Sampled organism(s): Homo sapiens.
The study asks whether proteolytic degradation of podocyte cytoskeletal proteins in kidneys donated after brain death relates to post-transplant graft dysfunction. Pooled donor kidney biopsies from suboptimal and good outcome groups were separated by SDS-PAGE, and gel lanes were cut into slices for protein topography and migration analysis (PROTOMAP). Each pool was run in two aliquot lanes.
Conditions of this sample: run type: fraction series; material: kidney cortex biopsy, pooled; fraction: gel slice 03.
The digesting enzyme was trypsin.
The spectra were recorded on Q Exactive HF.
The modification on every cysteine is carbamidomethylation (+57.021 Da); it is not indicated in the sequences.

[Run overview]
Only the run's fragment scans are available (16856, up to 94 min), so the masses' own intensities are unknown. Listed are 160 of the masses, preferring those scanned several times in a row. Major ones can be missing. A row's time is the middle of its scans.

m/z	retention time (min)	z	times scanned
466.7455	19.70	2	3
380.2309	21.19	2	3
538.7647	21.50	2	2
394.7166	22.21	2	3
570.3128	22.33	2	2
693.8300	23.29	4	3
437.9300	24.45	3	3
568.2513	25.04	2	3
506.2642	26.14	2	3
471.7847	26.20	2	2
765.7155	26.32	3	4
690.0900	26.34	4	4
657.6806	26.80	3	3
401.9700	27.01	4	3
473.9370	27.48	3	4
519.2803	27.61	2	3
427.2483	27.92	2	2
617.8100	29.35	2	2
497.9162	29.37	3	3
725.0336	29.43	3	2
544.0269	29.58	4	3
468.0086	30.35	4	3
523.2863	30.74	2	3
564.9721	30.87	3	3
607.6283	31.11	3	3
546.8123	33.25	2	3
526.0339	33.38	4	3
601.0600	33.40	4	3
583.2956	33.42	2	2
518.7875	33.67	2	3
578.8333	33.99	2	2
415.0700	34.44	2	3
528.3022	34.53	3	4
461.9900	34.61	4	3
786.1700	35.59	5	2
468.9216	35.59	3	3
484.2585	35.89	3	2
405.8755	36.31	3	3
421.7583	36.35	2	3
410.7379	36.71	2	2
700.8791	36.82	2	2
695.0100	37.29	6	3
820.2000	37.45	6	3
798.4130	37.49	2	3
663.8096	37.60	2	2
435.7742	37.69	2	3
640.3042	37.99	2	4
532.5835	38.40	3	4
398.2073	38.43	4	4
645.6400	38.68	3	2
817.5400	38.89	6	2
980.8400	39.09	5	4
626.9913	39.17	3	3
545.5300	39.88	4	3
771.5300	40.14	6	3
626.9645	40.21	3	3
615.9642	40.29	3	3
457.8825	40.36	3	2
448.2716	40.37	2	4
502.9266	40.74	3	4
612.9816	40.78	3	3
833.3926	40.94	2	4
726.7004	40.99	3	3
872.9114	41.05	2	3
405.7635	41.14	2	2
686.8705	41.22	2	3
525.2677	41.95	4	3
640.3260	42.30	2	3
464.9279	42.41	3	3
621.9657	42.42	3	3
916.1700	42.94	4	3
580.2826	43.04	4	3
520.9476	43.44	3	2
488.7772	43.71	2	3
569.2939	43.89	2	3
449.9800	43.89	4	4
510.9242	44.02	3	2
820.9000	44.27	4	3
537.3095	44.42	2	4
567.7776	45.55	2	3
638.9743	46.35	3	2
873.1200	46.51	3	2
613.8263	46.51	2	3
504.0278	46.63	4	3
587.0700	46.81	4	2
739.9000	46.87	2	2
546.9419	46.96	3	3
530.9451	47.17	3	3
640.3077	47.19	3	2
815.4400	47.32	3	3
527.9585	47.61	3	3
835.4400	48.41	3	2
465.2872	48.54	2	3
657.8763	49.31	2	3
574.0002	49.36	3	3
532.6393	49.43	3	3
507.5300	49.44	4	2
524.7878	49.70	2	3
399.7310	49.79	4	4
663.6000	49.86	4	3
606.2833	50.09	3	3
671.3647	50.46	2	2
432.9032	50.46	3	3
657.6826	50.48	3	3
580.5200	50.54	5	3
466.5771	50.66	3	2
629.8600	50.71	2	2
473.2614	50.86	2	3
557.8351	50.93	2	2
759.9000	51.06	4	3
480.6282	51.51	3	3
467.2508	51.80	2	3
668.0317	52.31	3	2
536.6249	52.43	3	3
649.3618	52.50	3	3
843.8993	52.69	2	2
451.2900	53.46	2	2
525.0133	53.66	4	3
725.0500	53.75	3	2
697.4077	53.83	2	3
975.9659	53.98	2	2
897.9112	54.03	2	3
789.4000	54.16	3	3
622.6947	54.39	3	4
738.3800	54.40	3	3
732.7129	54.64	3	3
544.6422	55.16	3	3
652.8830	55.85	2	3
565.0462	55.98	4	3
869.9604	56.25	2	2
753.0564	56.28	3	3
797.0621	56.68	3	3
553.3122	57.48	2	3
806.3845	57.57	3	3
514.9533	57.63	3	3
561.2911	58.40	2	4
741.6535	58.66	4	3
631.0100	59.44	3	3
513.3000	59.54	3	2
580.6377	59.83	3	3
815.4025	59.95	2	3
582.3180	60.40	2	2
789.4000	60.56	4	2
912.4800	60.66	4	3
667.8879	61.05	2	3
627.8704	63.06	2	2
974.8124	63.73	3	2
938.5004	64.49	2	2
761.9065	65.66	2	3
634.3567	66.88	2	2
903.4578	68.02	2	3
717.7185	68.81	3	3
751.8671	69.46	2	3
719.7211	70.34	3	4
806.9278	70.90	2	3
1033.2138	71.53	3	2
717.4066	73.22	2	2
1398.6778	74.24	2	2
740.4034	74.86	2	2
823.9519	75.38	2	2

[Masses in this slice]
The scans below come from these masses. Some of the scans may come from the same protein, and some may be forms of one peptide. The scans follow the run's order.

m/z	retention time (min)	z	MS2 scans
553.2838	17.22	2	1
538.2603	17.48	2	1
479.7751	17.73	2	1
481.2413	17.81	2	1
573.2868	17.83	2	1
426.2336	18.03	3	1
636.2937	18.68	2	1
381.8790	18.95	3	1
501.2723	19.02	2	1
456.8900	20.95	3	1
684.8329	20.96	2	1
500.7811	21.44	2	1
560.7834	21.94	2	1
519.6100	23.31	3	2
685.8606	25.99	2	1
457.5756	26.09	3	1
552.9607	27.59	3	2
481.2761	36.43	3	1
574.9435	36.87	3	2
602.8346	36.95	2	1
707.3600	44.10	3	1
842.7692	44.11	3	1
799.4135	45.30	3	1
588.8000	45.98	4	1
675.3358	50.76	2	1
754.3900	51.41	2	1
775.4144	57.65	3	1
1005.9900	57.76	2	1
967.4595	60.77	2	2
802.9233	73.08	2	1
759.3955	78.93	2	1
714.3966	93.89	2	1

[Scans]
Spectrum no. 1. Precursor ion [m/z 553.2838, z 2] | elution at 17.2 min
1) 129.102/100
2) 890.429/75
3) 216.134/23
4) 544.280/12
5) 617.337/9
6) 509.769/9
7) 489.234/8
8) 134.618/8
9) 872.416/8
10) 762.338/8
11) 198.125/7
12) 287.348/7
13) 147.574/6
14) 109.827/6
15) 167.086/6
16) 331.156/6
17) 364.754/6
Peak annotations: 129.102: y_1-H2O; 890.429: y_9; 216.134: b_2; 544.280: prec-H2O++; 617.337: y_6; 509.769: y_10++; 489.234: b_5; 872.416: y_9-H2O; 198.125: b_2-H2O
Top candidate: SKGTDGGRAEK
Estimated confidence: 90%
Competing matches: none in contention
Source protein: Serine hydroxymethyltransferase, cytosolic (SHMT1, P34896)

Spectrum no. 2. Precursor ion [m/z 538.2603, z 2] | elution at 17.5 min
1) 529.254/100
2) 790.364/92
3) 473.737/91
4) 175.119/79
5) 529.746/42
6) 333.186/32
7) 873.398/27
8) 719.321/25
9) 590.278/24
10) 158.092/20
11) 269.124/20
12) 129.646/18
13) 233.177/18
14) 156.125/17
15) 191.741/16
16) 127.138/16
Peak annotations: 529.254: prec-H2O++; 790.364: y_7; 473.737: y_8++; 175.119: y_1; 529.746: prec-NH3++; 333.186: y_3; 719.321: y_6; 590.278: y_5; 158.092: y_1-NH3; 269.124: b_2-NH3
Top candidate: ERAEQESAR
Estimated confidence: 99%
Competing matches: none in contention
Source protein: Plectin (PLEC, Q15149)

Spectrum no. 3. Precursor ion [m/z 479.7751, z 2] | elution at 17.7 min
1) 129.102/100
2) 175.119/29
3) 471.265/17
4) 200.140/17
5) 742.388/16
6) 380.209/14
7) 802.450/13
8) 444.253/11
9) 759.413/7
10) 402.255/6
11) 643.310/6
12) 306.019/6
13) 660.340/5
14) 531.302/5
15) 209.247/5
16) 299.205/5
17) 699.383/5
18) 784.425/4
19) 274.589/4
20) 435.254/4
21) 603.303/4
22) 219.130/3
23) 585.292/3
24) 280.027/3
Peak annotations: 175.119: y_1; 471.265: prec-NH3++; 200.140: b_2; 742.388: y_6-NH3; 380.209: y_6++; 444.253: y_7++; 759.413: y_6; 402.255: y_3; 643.310: y_5-NH3; 660.340: y_5; 531.302: y_4; 299.205: b_3; 784.425: b_7; 435.254: y_7-H2O++
Top candidate: AKVEEARR
Estimated confidence: 99%
Competing matches: none in contention
Source protein: Plectin (PLEC, Q15149)

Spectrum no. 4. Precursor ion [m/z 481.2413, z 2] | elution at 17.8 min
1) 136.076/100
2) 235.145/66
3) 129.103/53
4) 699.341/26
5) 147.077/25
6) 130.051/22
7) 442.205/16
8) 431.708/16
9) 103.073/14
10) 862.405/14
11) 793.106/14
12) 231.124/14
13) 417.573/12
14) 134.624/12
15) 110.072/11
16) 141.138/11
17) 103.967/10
Peak annotations: 136.076: Imm-Y; 235.145: a_2; 699.341: y_6; 147.077: y_1; 130.051: y_1-NH3; 442.205: y_4; 431.708: y_7++; 862.405: y_7; 110.072: Imm-H
Top candidate: VYEKHSAQ
Estimated confidence: 99%
Competing matches: none in contention
Source protein: Fructose-1,6-bisphosphatase 1 (FBP1, P09467)

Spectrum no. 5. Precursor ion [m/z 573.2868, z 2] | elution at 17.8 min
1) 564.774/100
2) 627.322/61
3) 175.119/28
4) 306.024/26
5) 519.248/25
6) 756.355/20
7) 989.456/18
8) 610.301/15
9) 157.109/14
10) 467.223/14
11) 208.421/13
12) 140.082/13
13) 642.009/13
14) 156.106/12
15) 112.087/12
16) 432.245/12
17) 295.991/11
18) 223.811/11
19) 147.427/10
Peak annotations: 564.774: prec-NH3++; 627.322: b_5; 175.119: y_1; 519.248: y_4; 756.355: b_6; 989.456: y_8; 157.109: y_1-H2O; 112.087: Imm-R-NH3
Top candidate: RQVQDESQR
Estimated confidence: 99%
Competing matches: none in contention
Source protein: Plectin (PLEC, Q15149)

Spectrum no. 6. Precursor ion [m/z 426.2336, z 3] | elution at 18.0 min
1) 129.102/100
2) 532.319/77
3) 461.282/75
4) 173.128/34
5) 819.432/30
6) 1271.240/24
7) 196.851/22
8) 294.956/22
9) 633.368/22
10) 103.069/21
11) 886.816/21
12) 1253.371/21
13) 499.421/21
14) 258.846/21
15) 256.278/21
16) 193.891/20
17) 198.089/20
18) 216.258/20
Peak annotations: 129.102: y_1-H2O; 532.319: y_5; 461.282: y_4; 173.128: a_2; 819.432: y_8; 633.368: y_6
Top candidate: VTKEDATAGTRK
Estimated confidence: 90%
Competing matches: none in contention
Source protein: Dihydropyrimidinase (DPYS, Q14117)

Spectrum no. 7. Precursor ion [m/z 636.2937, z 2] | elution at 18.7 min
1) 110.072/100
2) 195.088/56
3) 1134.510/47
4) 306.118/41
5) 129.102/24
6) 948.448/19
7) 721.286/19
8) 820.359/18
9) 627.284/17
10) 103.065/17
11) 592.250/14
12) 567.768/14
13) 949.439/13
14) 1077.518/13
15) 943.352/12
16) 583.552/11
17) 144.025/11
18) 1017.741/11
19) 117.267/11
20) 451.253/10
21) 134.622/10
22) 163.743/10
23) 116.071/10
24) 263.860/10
Peak annotations: 110.072: Imm-H; 195.088: b_2; 1134.510: y_9; 306.118: b_3-H2O; 948.448: y_7; 721.286: y_5; 820.359: y_6; 627.284: prec-H2O++; 592.250: y_4; 567.768: y_9++; 1077.518: y_8
Top candidate: HGEKVEECQR
Estimated confidence: 99%
Competing matches: none in contention
Source protein: Plectin (PLEC, Q15149)

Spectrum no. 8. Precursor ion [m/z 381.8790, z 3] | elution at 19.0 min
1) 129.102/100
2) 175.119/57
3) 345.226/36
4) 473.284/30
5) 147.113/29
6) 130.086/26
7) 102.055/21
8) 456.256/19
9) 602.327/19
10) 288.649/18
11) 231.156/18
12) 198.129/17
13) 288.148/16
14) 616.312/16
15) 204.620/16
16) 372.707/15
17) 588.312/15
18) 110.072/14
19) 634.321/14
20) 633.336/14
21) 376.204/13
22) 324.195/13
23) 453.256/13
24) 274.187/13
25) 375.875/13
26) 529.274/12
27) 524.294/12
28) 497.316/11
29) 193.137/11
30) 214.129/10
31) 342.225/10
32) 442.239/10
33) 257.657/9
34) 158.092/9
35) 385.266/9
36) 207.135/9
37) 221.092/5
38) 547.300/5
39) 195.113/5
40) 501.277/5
Peak annotations: 175.119: y_1; 345.226: y_3; 473.284: y_4; 102.055: Imm-E; 456.256: y_4-NH3; 602.327: y_5; 198.129: b_4-H2O++; 376.204: prec-NH3+++; 274.187: y_2; 375.875: prec-H2O+++; 524.294: b_5-H2O; 214.129: b_2; 342.225: b_3; 158.092: y_1-NH3; 207.135: b_4++
Top candidate: RGKAEEQAVR
Estimated confidence: 99%
Competing matches: none in contention
Source protein: Plectin (PLEC, Q15149)

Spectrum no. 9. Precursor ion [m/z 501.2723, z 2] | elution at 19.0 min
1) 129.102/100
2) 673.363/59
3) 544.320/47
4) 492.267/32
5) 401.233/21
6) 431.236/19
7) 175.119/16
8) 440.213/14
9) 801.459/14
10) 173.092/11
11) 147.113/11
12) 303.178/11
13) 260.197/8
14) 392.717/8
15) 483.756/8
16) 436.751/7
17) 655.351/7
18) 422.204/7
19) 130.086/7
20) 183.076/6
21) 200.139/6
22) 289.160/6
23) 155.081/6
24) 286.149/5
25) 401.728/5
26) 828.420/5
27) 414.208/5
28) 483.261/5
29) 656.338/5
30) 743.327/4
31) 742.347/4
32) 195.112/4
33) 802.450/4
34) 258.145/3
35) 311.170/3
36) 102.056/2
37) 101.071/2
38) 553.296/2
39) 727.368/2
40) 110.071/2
Peak annotations: 673.363: y_5; 544.320: y_4; 492.267: prec-H2O++; 401.233: y_6++; 431.236: y_3; 175.119: y_1; 440.213: b_4-H2O; 801.459: y_6; 173.092: a_2; 303.178: y_2; 392.717: y_6-NH3++; 436.751: y_7++; 655.351: y_5-H2O; 183.076: b_2-H2O; 200.139: AK internal; 286.149: y_2-NH3; 414.208: y_3-NH3; 656.338: y_5-NH3; 258.145: KE internal; 311.170: b_3-H2O; 102.056: a_1; 101.071: Imm-Q; 553.296: b_5-H2O
Top candidate: EAKELQQR
Estimated confidence: 99%
Competing matches: none in contention
Source protein: Plectin (PLEC, Q15149)

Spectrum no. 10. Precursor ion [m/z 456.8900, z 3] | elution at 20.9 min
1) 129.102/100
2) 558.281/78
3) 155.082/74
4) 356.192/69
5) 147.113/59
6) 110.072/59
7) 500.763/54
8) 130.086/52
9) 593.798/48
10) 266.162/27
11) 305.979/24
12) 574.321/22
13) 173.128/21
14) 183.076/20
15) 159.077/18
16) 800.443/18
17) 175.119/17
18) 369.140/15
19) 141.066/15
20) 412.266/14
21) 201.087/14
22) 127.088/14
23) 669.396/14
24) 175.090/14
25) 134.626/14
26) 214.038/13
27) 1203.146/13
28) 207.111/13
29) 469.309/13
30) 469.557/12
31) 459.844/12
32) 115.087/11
Peak annotations: 129.102: y_1-H2O; 558.281: y_9++; 155.082: a_2; 147.113: y_1; 110.072: Imm-H; 500.763: y_8++; 130.086: y_1-NH3; 593.798: y_10++; 266.162: KH internal; 183.076: b_2; 800.443: y_6; 369.140: b_4; 412.266: y_3; 201.087: AE internal; 669.396: y_5
Top candidate: [Gln->pyro-Glu]-QAADAEMEKHKK
Estimated confidence: 99%
Competing matches: none in contention
Source protein: Plectin (PLEC, Q15149)

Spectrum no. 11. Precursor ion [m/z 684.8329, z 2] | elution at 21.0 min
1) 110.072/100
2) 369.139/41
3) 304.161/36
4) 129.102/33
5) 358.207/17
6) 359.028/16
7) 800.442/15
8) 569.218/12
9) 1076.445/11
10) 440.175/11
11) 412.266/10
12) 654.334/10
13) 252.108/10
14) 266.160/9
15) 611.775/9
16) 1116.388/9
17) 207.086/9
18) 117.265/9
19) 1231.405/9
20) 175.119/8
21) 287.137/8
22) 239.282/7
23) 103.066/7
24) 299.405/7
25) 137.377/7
Same neutral mass as scan 10, at another charge and at about the same time. Shared peaks include that scan's b_4, y_3 and y_6.
Peak annotations: 110.072: Imm-H; 369.139: b_4; 129.102: y_1-H2O; 800.442: y_6; 569.218: b_6; 1076.445: b_10-H2O; 440.175: b_5; 412.266: y_3; 266.160: KH internal; 611.775: b_11++
Top candidate: [Gln->pyro-Glu]-QAADAEMEKHKK
Estimated confidence: 90%
Competing matches: none in contention
Source protein: Plectin (PLEC, Q15149)

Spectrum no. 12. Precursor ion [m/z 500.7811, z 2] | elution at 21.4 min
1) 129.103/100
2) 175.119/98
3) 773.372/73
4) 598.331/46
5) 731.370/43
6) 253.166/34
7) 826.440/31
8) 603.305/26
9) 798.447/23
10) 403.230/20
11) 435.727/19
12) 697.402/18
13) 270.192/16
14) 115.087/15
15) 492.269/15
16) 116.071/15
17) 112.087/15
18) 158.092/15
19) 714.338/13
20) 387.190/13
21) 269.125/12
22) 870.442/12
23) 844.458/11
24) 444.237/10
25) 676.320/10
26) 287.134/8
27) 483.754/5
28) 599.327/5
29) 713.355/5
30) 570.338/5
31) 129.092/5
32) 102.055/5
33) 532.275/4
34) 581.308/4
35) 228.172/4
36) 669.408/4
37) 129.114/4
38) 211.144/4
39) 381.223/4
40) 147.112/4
Peak annotations: 175.119: y_1; 598.331: b_5; 731.370: y_6; 253.166: b_2-NH3; 826.440: b_7; 603.305: y_5; 798.447: a_7; 403.230: y_3; 435.727: y_7-NH3++; 697.402: b_6; 270.192: b_2; 492.269: prec-NH3++; 112.087: Imm-R-NH3; 158.092: y_1-NH3; 714.338: y_6-NH3; 870.442: y_7-NH3; 444.237: y_7++; 287.134: y_2-NH3; 713.355: y_6-H2O; 570.338: a_5; 102.055: Imm-E; 532.275: y_4; 581.308: b_5-NH3; 669.408: a_6; 129.114: Imm-R; 381.223: b_3-NH3
Top candidate: LRQAEVER
Estimated confidence: 99%
Competing matches: none in contention
Source protein: Plectin (PLEC, Q15149)

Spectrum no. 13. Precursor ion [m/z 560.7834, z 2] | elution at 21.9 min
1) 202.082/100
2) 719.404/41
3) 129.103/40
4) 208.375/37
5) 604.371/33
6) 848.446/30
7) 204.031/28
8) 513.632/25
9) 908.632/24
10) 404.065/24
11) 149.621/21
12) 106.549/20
Peak annotations: 202.082: b_2; 719.404: y_6; 129.103: y_1-H2O; 604.371: y_5; 848.446: y_7
Top candidate: SNAEDTLRSK
Estimated confidence: 90%
Competing matches: none in contention
Source protein: Plectin (PLEC, Q15149)

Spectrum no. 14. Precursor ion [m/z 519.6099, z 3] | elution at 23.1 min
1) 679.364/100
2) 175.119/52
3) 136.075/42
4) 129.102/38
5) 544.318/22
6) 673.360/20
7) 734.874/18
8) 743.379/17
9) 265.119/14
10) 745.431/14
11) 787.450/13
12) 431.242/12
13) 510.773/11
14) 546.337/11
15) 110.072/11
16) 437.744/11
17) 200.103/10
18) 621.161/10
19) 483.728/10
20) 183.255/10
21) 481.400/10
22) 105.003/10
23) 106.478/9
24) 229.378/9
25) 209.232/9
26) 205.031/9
Against scan 9, this peptide measures about 555.28 Da heavier. Recurring here: scan 9's y_1, y_3, y_4 and y_5.
Peak annotations: 679.364: y_11++; 175.119: y_1; 544.318: y_4; 673.360: y_5; 734.874: y_12-NH3++; 743.379: y_12++; 431.242: y_3; 200.103: b_2
Top candidate: AQAEREAKELQQR
Estimated confidence: 99%
Competing matches: none in contention
Source protein: Plectin (PLEC, Q15149)

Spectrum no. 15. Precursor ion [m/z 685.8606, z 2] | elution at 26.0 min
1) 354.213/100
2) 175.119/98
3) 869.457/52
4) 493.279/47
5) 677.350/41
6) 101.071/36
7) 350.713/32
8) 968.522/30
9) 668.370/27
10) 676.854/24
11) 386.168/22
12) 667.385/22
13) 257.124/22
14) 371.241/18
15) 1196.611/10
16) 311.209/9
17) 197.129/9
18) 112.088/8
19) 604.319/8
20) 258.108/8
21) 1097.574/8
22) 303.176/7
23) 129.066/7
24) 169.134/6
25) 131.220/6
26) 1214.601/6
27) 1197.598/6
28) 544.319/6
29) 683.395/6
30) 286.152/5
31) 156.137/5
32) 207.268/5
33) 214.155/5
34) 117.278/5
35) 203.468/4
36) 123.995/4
Peak annotations: 175.119: y_1; 869.457: y_7-NH3; 493.279: y_8++; 677.350: prec-NH3++; 101.071: a_2; 968.522: y_8-NH3; 676.854: prec-H2O++; 386.168: b_4; 257.124: b_3; 1196.611: b_11; 112.088: Imm-R-NH3; 258.108: QE internal; 1097.574: y_9-NH3; 303.176: y_2; 129.066: b_2; 544.319: y_4; 683.395: y_5-NH3; 286.152: y_2-NH3
Top candidate: GAQEVGERLQQR
Estimated confidence: 99%
Competing matches: none in contention
Source protein: Plectin (PLEC, Q15149)

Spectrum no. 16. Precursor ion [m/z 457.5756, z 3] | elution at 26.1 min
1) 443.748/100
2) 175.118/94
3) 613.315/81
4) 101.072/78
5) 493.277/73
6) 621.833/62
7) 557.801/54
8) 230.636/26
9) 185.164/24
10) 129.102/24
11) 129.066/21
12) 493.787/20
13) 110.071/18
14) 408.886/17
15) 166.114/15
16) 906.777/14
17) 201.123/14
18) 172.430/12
The same neutral mass as scan 15, at another charge and at about the same time. The peaks in common include scan 15's b_2, y_1 and y_8++.
Peak annotations: 443.748: y_7++; 175.118: y_1; 613.315: y_10-NH3++; 101.072: a_2; 493.277: y_8++; 621.833: y_10++; 557.801: y_9++; 129.066: b_2
Top candidate: GAQEVGERLQQR
Estimated confidence: 90%
Competing matches: none in contention
Source protein: Plectin (PLEC, Q15149)

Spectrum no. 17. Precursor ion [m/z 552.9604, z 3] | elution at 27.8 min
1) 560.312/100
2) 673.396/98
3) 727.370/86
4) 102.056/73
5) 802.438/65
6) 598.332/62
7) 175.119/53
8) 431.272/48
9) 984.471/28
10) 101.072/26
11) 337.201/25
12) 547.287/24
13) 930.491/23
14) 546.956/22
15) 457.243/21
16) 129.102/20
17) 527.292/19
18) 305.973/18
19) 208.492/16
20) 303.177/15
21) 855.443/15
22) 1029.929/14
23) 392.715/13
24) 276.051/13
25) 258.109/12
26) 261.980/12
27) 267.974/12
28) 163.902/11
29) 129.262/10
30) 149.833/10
Peak annotations: 560.312: y_4; 673.396: y_5; 727.370: b_6; 102.056: Imm-E; 802.438: y_6; 598.332: b_5; 175.119: y_1; 431.272: y_3; 984.471: b_8; 101.072: a_1; 337.201: y_5++; 547.287: prec-NH3+++; 930.491: y_7; 546.956: prec-H2O+++; 457.243: y_7-NH3++; 527.292: b_4; 303.177: y_2; 392.715: y_6-H2O++; 258.109: EQ internal
Top candidate: QRELAEQELEKQR
Estimated confidence: 99%
Competing matches: none in contention
Source protein: Plectin (PLEC, Q15149)

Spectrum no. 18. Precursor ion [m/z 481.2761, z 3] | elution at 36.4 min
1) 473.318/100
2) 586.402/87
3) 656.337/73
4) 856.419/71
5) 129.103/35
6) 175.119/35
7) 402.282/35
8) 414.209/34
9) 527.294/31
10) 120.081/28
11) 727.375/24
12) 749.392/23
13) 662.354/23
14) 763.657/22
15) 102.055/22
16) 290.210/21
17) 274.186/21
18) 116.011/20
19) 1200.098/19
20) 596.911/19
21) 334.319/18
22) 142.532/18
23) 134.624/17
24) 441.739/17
Peak annotations: 473.318: y_4; 586.402: y_5; 656.337: b_5; 856.419: b_7; 175.119: y_1; 402.282: y_3; 414.209: b_3; 527.294: b_4; 727.375: b_6; 102.055: Imm-E; 274.186: y_2
Top candidate: RQELEAELAKVR
Estimated confidence: 99%
Competing matches: none in contention
Source protein: Plectin (PLEC, Q15149)

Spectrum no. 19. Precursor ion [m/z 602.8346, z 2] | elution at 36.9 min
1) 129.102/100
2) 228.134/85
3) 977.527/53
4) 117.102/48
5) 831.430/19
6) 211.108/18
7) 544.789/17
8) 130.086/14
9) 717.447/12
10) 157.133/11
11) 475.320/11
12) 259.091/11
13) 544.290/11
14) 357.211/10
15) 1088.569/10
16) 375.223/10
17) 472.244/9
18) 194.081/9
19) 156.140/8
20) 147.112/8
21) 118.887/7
Peak annotations: 129.102: y_1-H2O; 228.134: b_2; 977.527: y_8; 211.108: b_2-NH3; 544.789: y_9-NH3++; 130.086: y_1-NH3; 717.447: y_6; 475.320: y_4; 259.091: EE internal; 544.290: y_9-H2O++; 1088.569: y_9-NH3; 147.112: y_1
Top candidate: VQMEELSKLK
Estimated confidence: 90%
Competing matches: none in contention
Source protein: Plectin (PLEC, Q15149)

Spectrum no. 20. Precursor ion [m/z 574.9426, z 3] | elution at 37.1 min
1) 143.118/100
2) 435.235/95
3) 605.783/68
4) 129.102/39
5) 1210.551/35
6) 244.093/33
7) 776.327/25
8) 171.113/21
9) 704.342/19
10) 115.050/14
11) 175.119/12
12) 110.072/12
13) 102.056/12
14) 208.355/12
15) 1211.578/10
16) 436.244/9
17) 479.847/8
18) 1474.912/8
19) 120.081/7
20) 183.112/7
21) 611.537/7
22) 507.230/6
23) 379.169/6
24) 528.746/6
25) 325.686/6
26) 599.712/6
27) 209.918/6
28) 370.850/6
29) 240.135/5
Peak annotations: 143.118: a_2; 435.235: y_3; 605.783: y_11++; 1210.551: y_11; 244.093: GGE internal; 171.113: b_2; 704.342: y_6; 115.050: GG internal; 175.119: y_1; 110.072: Imm-H; 102.056: Imm-E; 507.230: PGSHQ internal; 379.169: PGSH internal; 528.746: y_9++
Top candidate: GLGGEVPGSHQGPDPYR
Estimated confidence: 90%
Competing matches: none in contention
Source protein: Transmembrane protein 205 (TMEM205, Q6UW68)

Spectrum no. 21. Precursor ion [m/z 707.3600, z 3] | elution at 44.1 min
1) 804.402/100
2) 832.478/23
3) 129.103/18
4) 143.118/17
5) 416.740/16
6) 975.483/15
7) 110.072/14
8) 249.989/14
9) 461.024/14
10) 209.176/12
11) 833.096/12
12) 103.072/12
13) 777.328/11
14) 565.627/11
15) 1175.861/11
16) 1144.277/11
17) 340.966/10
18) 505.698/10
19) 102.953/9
Peak annotations: 804.402: y_14++; 832.478: y_6; 143.118: a_2; 416.740: y_6++; 975.483: y_18++; 110.072: Imm-H
Top candidate: GLGGEVPGSHQGPDPYRQLR
Estimated confidence: 60%
Competing matches: none in contention
Source protein: Transmembrane protein 205 (TMEM205, Q6UW68), if the peptide is right

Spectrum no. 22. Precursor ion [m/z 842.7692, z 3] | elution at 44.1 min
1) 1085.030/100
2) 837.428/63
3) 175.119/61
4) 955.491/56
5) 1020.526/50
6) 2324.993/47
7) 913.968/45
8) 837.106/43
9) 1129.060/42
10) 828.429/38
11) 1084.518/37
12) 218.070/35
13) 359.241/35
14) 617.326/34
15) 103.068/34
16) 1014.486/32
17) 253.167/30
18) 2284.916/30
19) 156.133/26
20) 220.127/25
Peak annotations: 1085.030: y_18-NH3++; 175.119: y_1; 955.491: b_16++; 913.968: y_15++; 1129.060: y_19++; 828.429: b_7; 359.241: y_3; 617.326: y_5; 1014.486: b_9; 253.167: b_2-NH3
Top candidate: LRAETEQGEQQRQLLEEELAR
Estimated confidence: 90%
Competing matches: none in contention
Source protein: Plectin (PLEC, Q15149)

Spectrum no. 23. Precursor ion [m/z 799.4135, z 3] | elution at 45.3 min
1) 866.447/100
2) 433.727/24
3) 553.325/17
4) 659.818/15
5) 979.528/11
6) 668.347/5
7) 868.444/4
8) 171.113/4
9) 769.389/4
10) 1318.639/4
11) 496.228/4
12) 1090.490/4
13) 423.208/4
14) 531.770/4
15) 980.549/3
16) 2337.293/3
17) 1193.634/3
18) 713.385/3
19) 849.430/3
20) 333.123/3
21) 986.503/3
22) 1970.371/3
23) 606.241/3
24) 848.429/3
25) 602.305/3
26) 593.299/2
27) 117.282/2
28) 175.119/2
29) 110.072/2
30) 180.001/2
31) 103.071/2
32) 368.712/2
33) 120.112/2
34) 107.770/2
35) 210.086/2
Peak annotations: 866.447: y_7; 433.727: y_7++; 553.325: y_4; 659.818: b_14++; 979.528: y_8; 668.347: y_5; 171.113: AV internal; 769.389: y_6; 1318.639: b_14; 496.228: b_11++; 423.208: y_3-NH3; 1193.634: y_10; 333.123: b_4; 848.429: y_7-H2O; 602.305: b_13++; 593.299: b_13-H2O++; 175.119: y_1; 110.072: Imm-H
Top candidate: AGGM[Oxidation]ATTGKEAVLDVIPTDIHQR
Estimated confidence: 90%
Competing matches: none in contention
Source protein: Fructose-1,6-bisphosphatase 1 (FBP1, P09467)

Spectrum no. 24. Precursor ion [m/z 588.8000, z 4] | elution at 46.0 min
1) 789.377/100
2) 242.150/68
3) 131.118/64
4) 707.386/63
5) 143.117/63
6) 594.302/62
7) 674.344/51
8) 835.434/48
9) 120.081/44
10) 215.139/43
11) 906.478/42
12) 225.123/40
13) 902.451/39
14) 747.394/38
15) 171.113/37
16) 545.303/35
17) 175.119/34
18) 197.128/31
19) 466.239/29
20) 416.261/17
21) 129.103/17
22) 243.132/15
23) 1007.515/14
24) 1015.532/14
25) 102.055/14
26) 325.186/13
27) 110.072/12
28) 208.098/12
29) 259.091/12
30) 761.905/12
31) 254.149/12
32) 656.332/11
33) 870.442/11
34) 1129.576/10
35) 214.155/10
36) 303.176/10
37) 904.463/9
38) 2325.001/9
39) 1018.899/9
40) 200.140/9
Peak annotations: 789.377: y_6; 242.150: b_2; 674.344: y_5; 225.123: b_2-NH3; 902.451: y_7; 545.303: y_4; 175.119: y_1; 416.261: y_3; 1015.532: y_8; 102.055: Imm-E; 110.072: Imm-H; 761.905: y_12++; 656.332: y_5-H2O; 1129.576: y_9; 214.155: a_2; 303.176: y_2
Top candidate: LQLEETDHQKNLLDEELQR selected as M+1
Estimated confidence: 70%
Competing matches: LQLEETDHQKN[Deamidated]LLDEELQR (prob. 10%); LQLEETDHQ[Deamidated]KNLLDEELQR (prob. 5%)
Source protein: Plectin (PLEC, Q15149)

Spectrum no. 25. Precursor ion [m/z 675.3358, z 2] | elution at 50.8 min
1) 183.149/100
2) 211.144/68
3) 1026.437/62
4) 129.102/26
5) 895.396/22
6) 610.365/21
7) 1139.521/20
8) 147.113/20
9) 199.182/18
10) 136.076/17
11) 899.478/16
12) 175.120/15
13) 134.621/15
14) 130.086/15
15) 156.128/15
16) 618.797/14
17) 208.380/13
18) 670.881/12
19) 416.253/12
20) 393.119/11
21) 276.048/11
Peak annotations: 183.149: a_2; 211.144: b_2; 1026.437: y_8; 129.102: y_1-H2O; 895.396: y_7; 1139.521: y_9; 147.113: y_1; 130.086: y_1-NH3; 618.797: y_10++
Top candidate: LPLMECVQMTK
Estimated confidence: 99%
Competing matches: none in contention
Source protein: ATP-dependent 6-phosphofructokinase, liver type (PFKL, P17858)

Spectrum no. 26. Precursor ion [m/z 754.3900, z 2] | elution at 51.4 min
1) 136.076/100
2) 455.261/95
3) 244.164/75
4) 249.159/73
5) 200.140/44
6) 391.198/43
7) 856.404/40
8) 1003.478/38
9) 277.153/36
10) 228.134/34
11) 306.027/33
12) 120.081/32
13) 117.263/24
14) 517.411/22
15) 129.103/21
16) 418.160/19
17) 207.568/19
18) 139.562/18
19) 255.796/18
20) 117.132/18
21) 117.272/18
Peak annotations: no ion series assigned
Top candidate: none found

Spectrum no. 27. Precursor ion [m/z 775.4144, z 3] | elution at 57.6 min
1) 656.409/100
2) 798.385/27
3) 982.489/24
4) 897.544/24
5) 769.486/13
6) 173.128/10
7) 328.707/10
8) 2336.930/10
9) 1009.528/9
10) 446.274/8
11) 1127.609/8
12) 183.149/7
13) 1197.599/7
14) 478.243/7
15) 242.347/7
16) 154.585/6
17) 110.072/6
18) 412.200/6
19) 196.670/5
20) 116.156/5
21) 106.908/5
Peak annotations: 656.409: y_6; 798.385: b_6; 982.489: b_8; 897.544: y_8; 769.486: y_7; 173.128: a_2; 328.707: y_6++; 446.274: y_4; 1197.599: b_11
Top candidate: SIYRYDLASGATEQLPLTGLR
Estimated confidence: 90%
Competing matches: none in contention
Source protein: Sortilin-related receptor (SORL1, Q92673)

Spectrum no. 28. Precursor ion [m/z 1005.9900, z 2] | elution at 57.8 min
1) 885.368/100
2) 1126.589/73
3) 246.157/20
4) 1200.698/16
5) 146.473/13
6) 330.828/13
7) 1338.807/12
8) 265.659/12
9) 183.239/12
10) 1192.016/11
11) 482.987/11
Peak annotations: 885.368: b_7; 1126.589: y_10; 246.157: y_2
Top candidate: YYRESADPLGAWLQDAR
Estimated confidence: 60%
Competing matches: none in contention
Source protein: Plectin (PLEC, Q15149), if the peptide is right

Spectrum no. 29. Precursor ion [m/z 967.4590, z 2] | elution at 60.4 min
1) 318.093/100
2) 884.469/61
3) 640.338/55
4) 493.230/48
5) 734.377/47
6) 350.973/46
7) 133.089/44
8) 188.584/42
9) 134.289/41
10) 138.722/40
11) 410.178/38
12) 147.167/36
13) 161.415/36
Peak annotations: 318.093: b_3; 884.469: y_7; 640.338: y_5
Top candidate: SDDFGQTWIMIQEHVK
Estimated confidence: 60%
Competing matches: none in contention
Source protein: Sortilin-related receptor (SORL1, Q92673), if the peptide is right

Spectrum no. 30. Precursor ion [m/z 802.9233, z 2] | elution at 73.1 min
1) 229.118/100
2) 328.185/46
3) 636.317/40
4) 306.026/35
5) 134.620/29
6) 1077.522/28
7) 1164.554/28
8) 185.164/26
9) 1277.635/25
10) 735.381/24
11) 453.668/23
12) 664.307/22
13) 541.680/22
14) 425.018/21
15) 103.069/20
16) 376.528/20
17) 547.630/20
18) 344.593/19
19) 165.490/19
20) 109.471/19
Peak annotations: 229.118: b_2; 328.185: b_3; 636.317: y_5; 1077.522: y_9; 1164.554: y_10; 1277.635: y_11; 735.381: y_6
Top candidate: LDVLSNDLVMNMLK
Estimated confidence: 90%
Competing matches: none in contention
Source protein: Fructose-1,6-bisphosphatase 1 (FBP1, P09467)

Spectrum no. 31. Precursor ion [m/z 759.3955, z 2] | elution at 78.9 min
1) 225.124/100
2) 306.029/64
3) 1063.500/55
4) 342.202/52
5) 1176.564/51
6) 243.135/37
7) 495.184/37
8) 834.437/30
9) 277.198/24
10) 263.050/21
Peak annotations: 225.124: b_2-H2O; 1063.500: y_8; 342.202: b_3; 1176.564: y_9; 243.135: b_2; 495.184: y_3; 834.437: y_6
Top candidate: [Acetyl]-SLVLNDLLICCR
Estimated confidence: 90%
Competing matches: none in contention
Source protein: Serine-protein kinase ATM (ATM, Q13315)

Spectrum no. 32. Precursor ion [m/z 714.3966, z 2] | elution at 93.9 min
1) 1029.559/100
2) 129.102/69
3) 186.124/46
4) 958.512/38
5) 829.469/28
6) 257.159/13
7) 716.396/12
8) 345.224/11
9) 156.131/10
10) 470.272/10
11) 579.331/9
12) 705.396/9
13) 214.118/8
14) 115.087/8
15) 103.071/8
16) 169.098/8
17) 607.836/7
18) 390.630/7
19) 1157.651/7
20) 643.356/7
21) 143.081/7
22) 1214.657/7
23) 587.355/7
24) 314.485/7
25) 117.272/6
Peak annotations: 1029.559: y_9; 186.124: a_3; 958.512: y_8; 829.469: y_7; 257.159: AGK internal; 716.396: y_6; 345.224: y_3; 470.272: b_6; 579.331: y_10++; 705.396: prec-H2O++; 214.118: b_3; 115.087: a_2; 607.836: y_11++; 1157.651: y_10; 643.356: y_12++; 143.081: b_2; 1214.657: y_11; 587.355: y_5
Top candidate: AAAGKAELELELGR
Estimated confidence: 99%
Competing matches: none in contention
Source protein: Plectin (PLEC, Q15149)

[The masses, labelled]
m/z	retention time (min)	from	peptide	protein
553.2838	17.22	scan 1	SKGTDGGRAEK	SHMT1
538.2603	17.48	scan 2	ERAEQESAR	PLEC
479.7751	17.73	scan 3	AKVEEARR	PLEC
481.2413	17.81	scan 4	VYEKHSAQ	FBP1
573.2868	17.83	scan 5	RQVQDESQR	PLEC
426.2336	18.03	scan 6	VTKEDATAGTRK	DPYS
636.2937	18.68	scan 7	HGEKVEECQR	PLEC
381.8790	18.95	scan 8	RGKAEEQAVR	PLEC
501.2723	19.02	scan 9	EAKELQQR	PLEC
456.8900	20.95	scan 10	[Gln->pyro-Glu]-QAADAEMEKHKK	PLEC
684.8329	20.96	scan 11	[Gln->pyro-Glu]-QAADAEMEKHKK	PLEC
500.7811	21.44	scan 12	LRQAEVER	PLEC
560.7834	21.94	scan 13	SNAEDTLRSK	PLEC
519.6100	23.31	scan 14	AQAEREAKELQQR	PLEC
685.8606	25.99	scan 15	GAQEVGERLQQR	PLEC
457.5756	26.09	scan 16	GAQEVGERLQQR	PLEC
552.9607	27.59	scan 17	QRELAEQELEKQR	PLEC
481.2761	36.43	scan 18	RQELEAELAKVR	PLEC
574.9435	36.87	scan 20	GLGGEVPGSHQGPDPYR	TMEM205
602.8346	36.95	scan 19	VQMEELSKLK	PLEC
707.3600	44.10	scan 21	GLGGEVPGSHQGPDPYRQLR (uncertain)	TMEM205, if the peptide is right
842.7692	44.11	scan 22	LRAETEQGEQQRQLLEEELAR	PLEC
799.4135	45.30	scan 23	AGGM[Oxidation]ATTGKEAVLDVIPTDIHQR	FBP1
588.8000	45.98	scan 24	LQLEETDHQKNLLDEELQR selected as M+1 (modification uncertain)	PLEC
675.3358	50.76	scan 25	LPLMECVQMTK	PFKL
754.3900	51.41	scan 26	not assigned	-
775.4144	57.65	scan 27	SIYRYDLASGATEQLPLTGLR	SORL1
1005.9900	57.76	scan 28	YYRESADPLGAWLQDAR (uncertain)	PLEC, if the peptide is right
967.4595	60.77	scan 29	SDDFGQTWIMIQEHVK (uncertain)	SORL1, if the peptide is right
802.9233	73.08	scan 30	LDVLSNDLVMNMLK	FBP1
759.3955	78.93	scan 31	[Acetyl]-SLVLNDLLICCR	ATM
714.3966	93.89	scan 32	AAAGKAELELELGR	PLEC

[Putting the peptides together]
- Scans 2, 3, 5, 7, 8, 9, 10, 11, 12, 13, 14, 15, 16, 17, 18, 19, 22, 24 and 32: 17 peptides of Plectin (PLEC, Q15149). These scans cover residues 1292-1303, 1398-1407, 1521-1533, 1638-1646, 1689-1696, 1813-1835, 1855-1875, 1887-1898, 2074-2087, 2090-2099, 2153-2160, 2163-2171, 2298-2309, 2330-2348 and 2372-2381 of its 4684 residues. Scan 28 may belong here too.
- Scans 4, 23 and 30: 3 peptides of Fructose-1,6-bisphosphatase 1 (FBP1, P09467). These scans cover residues 74-87, 292-314 and 331-338 of its 338 residues.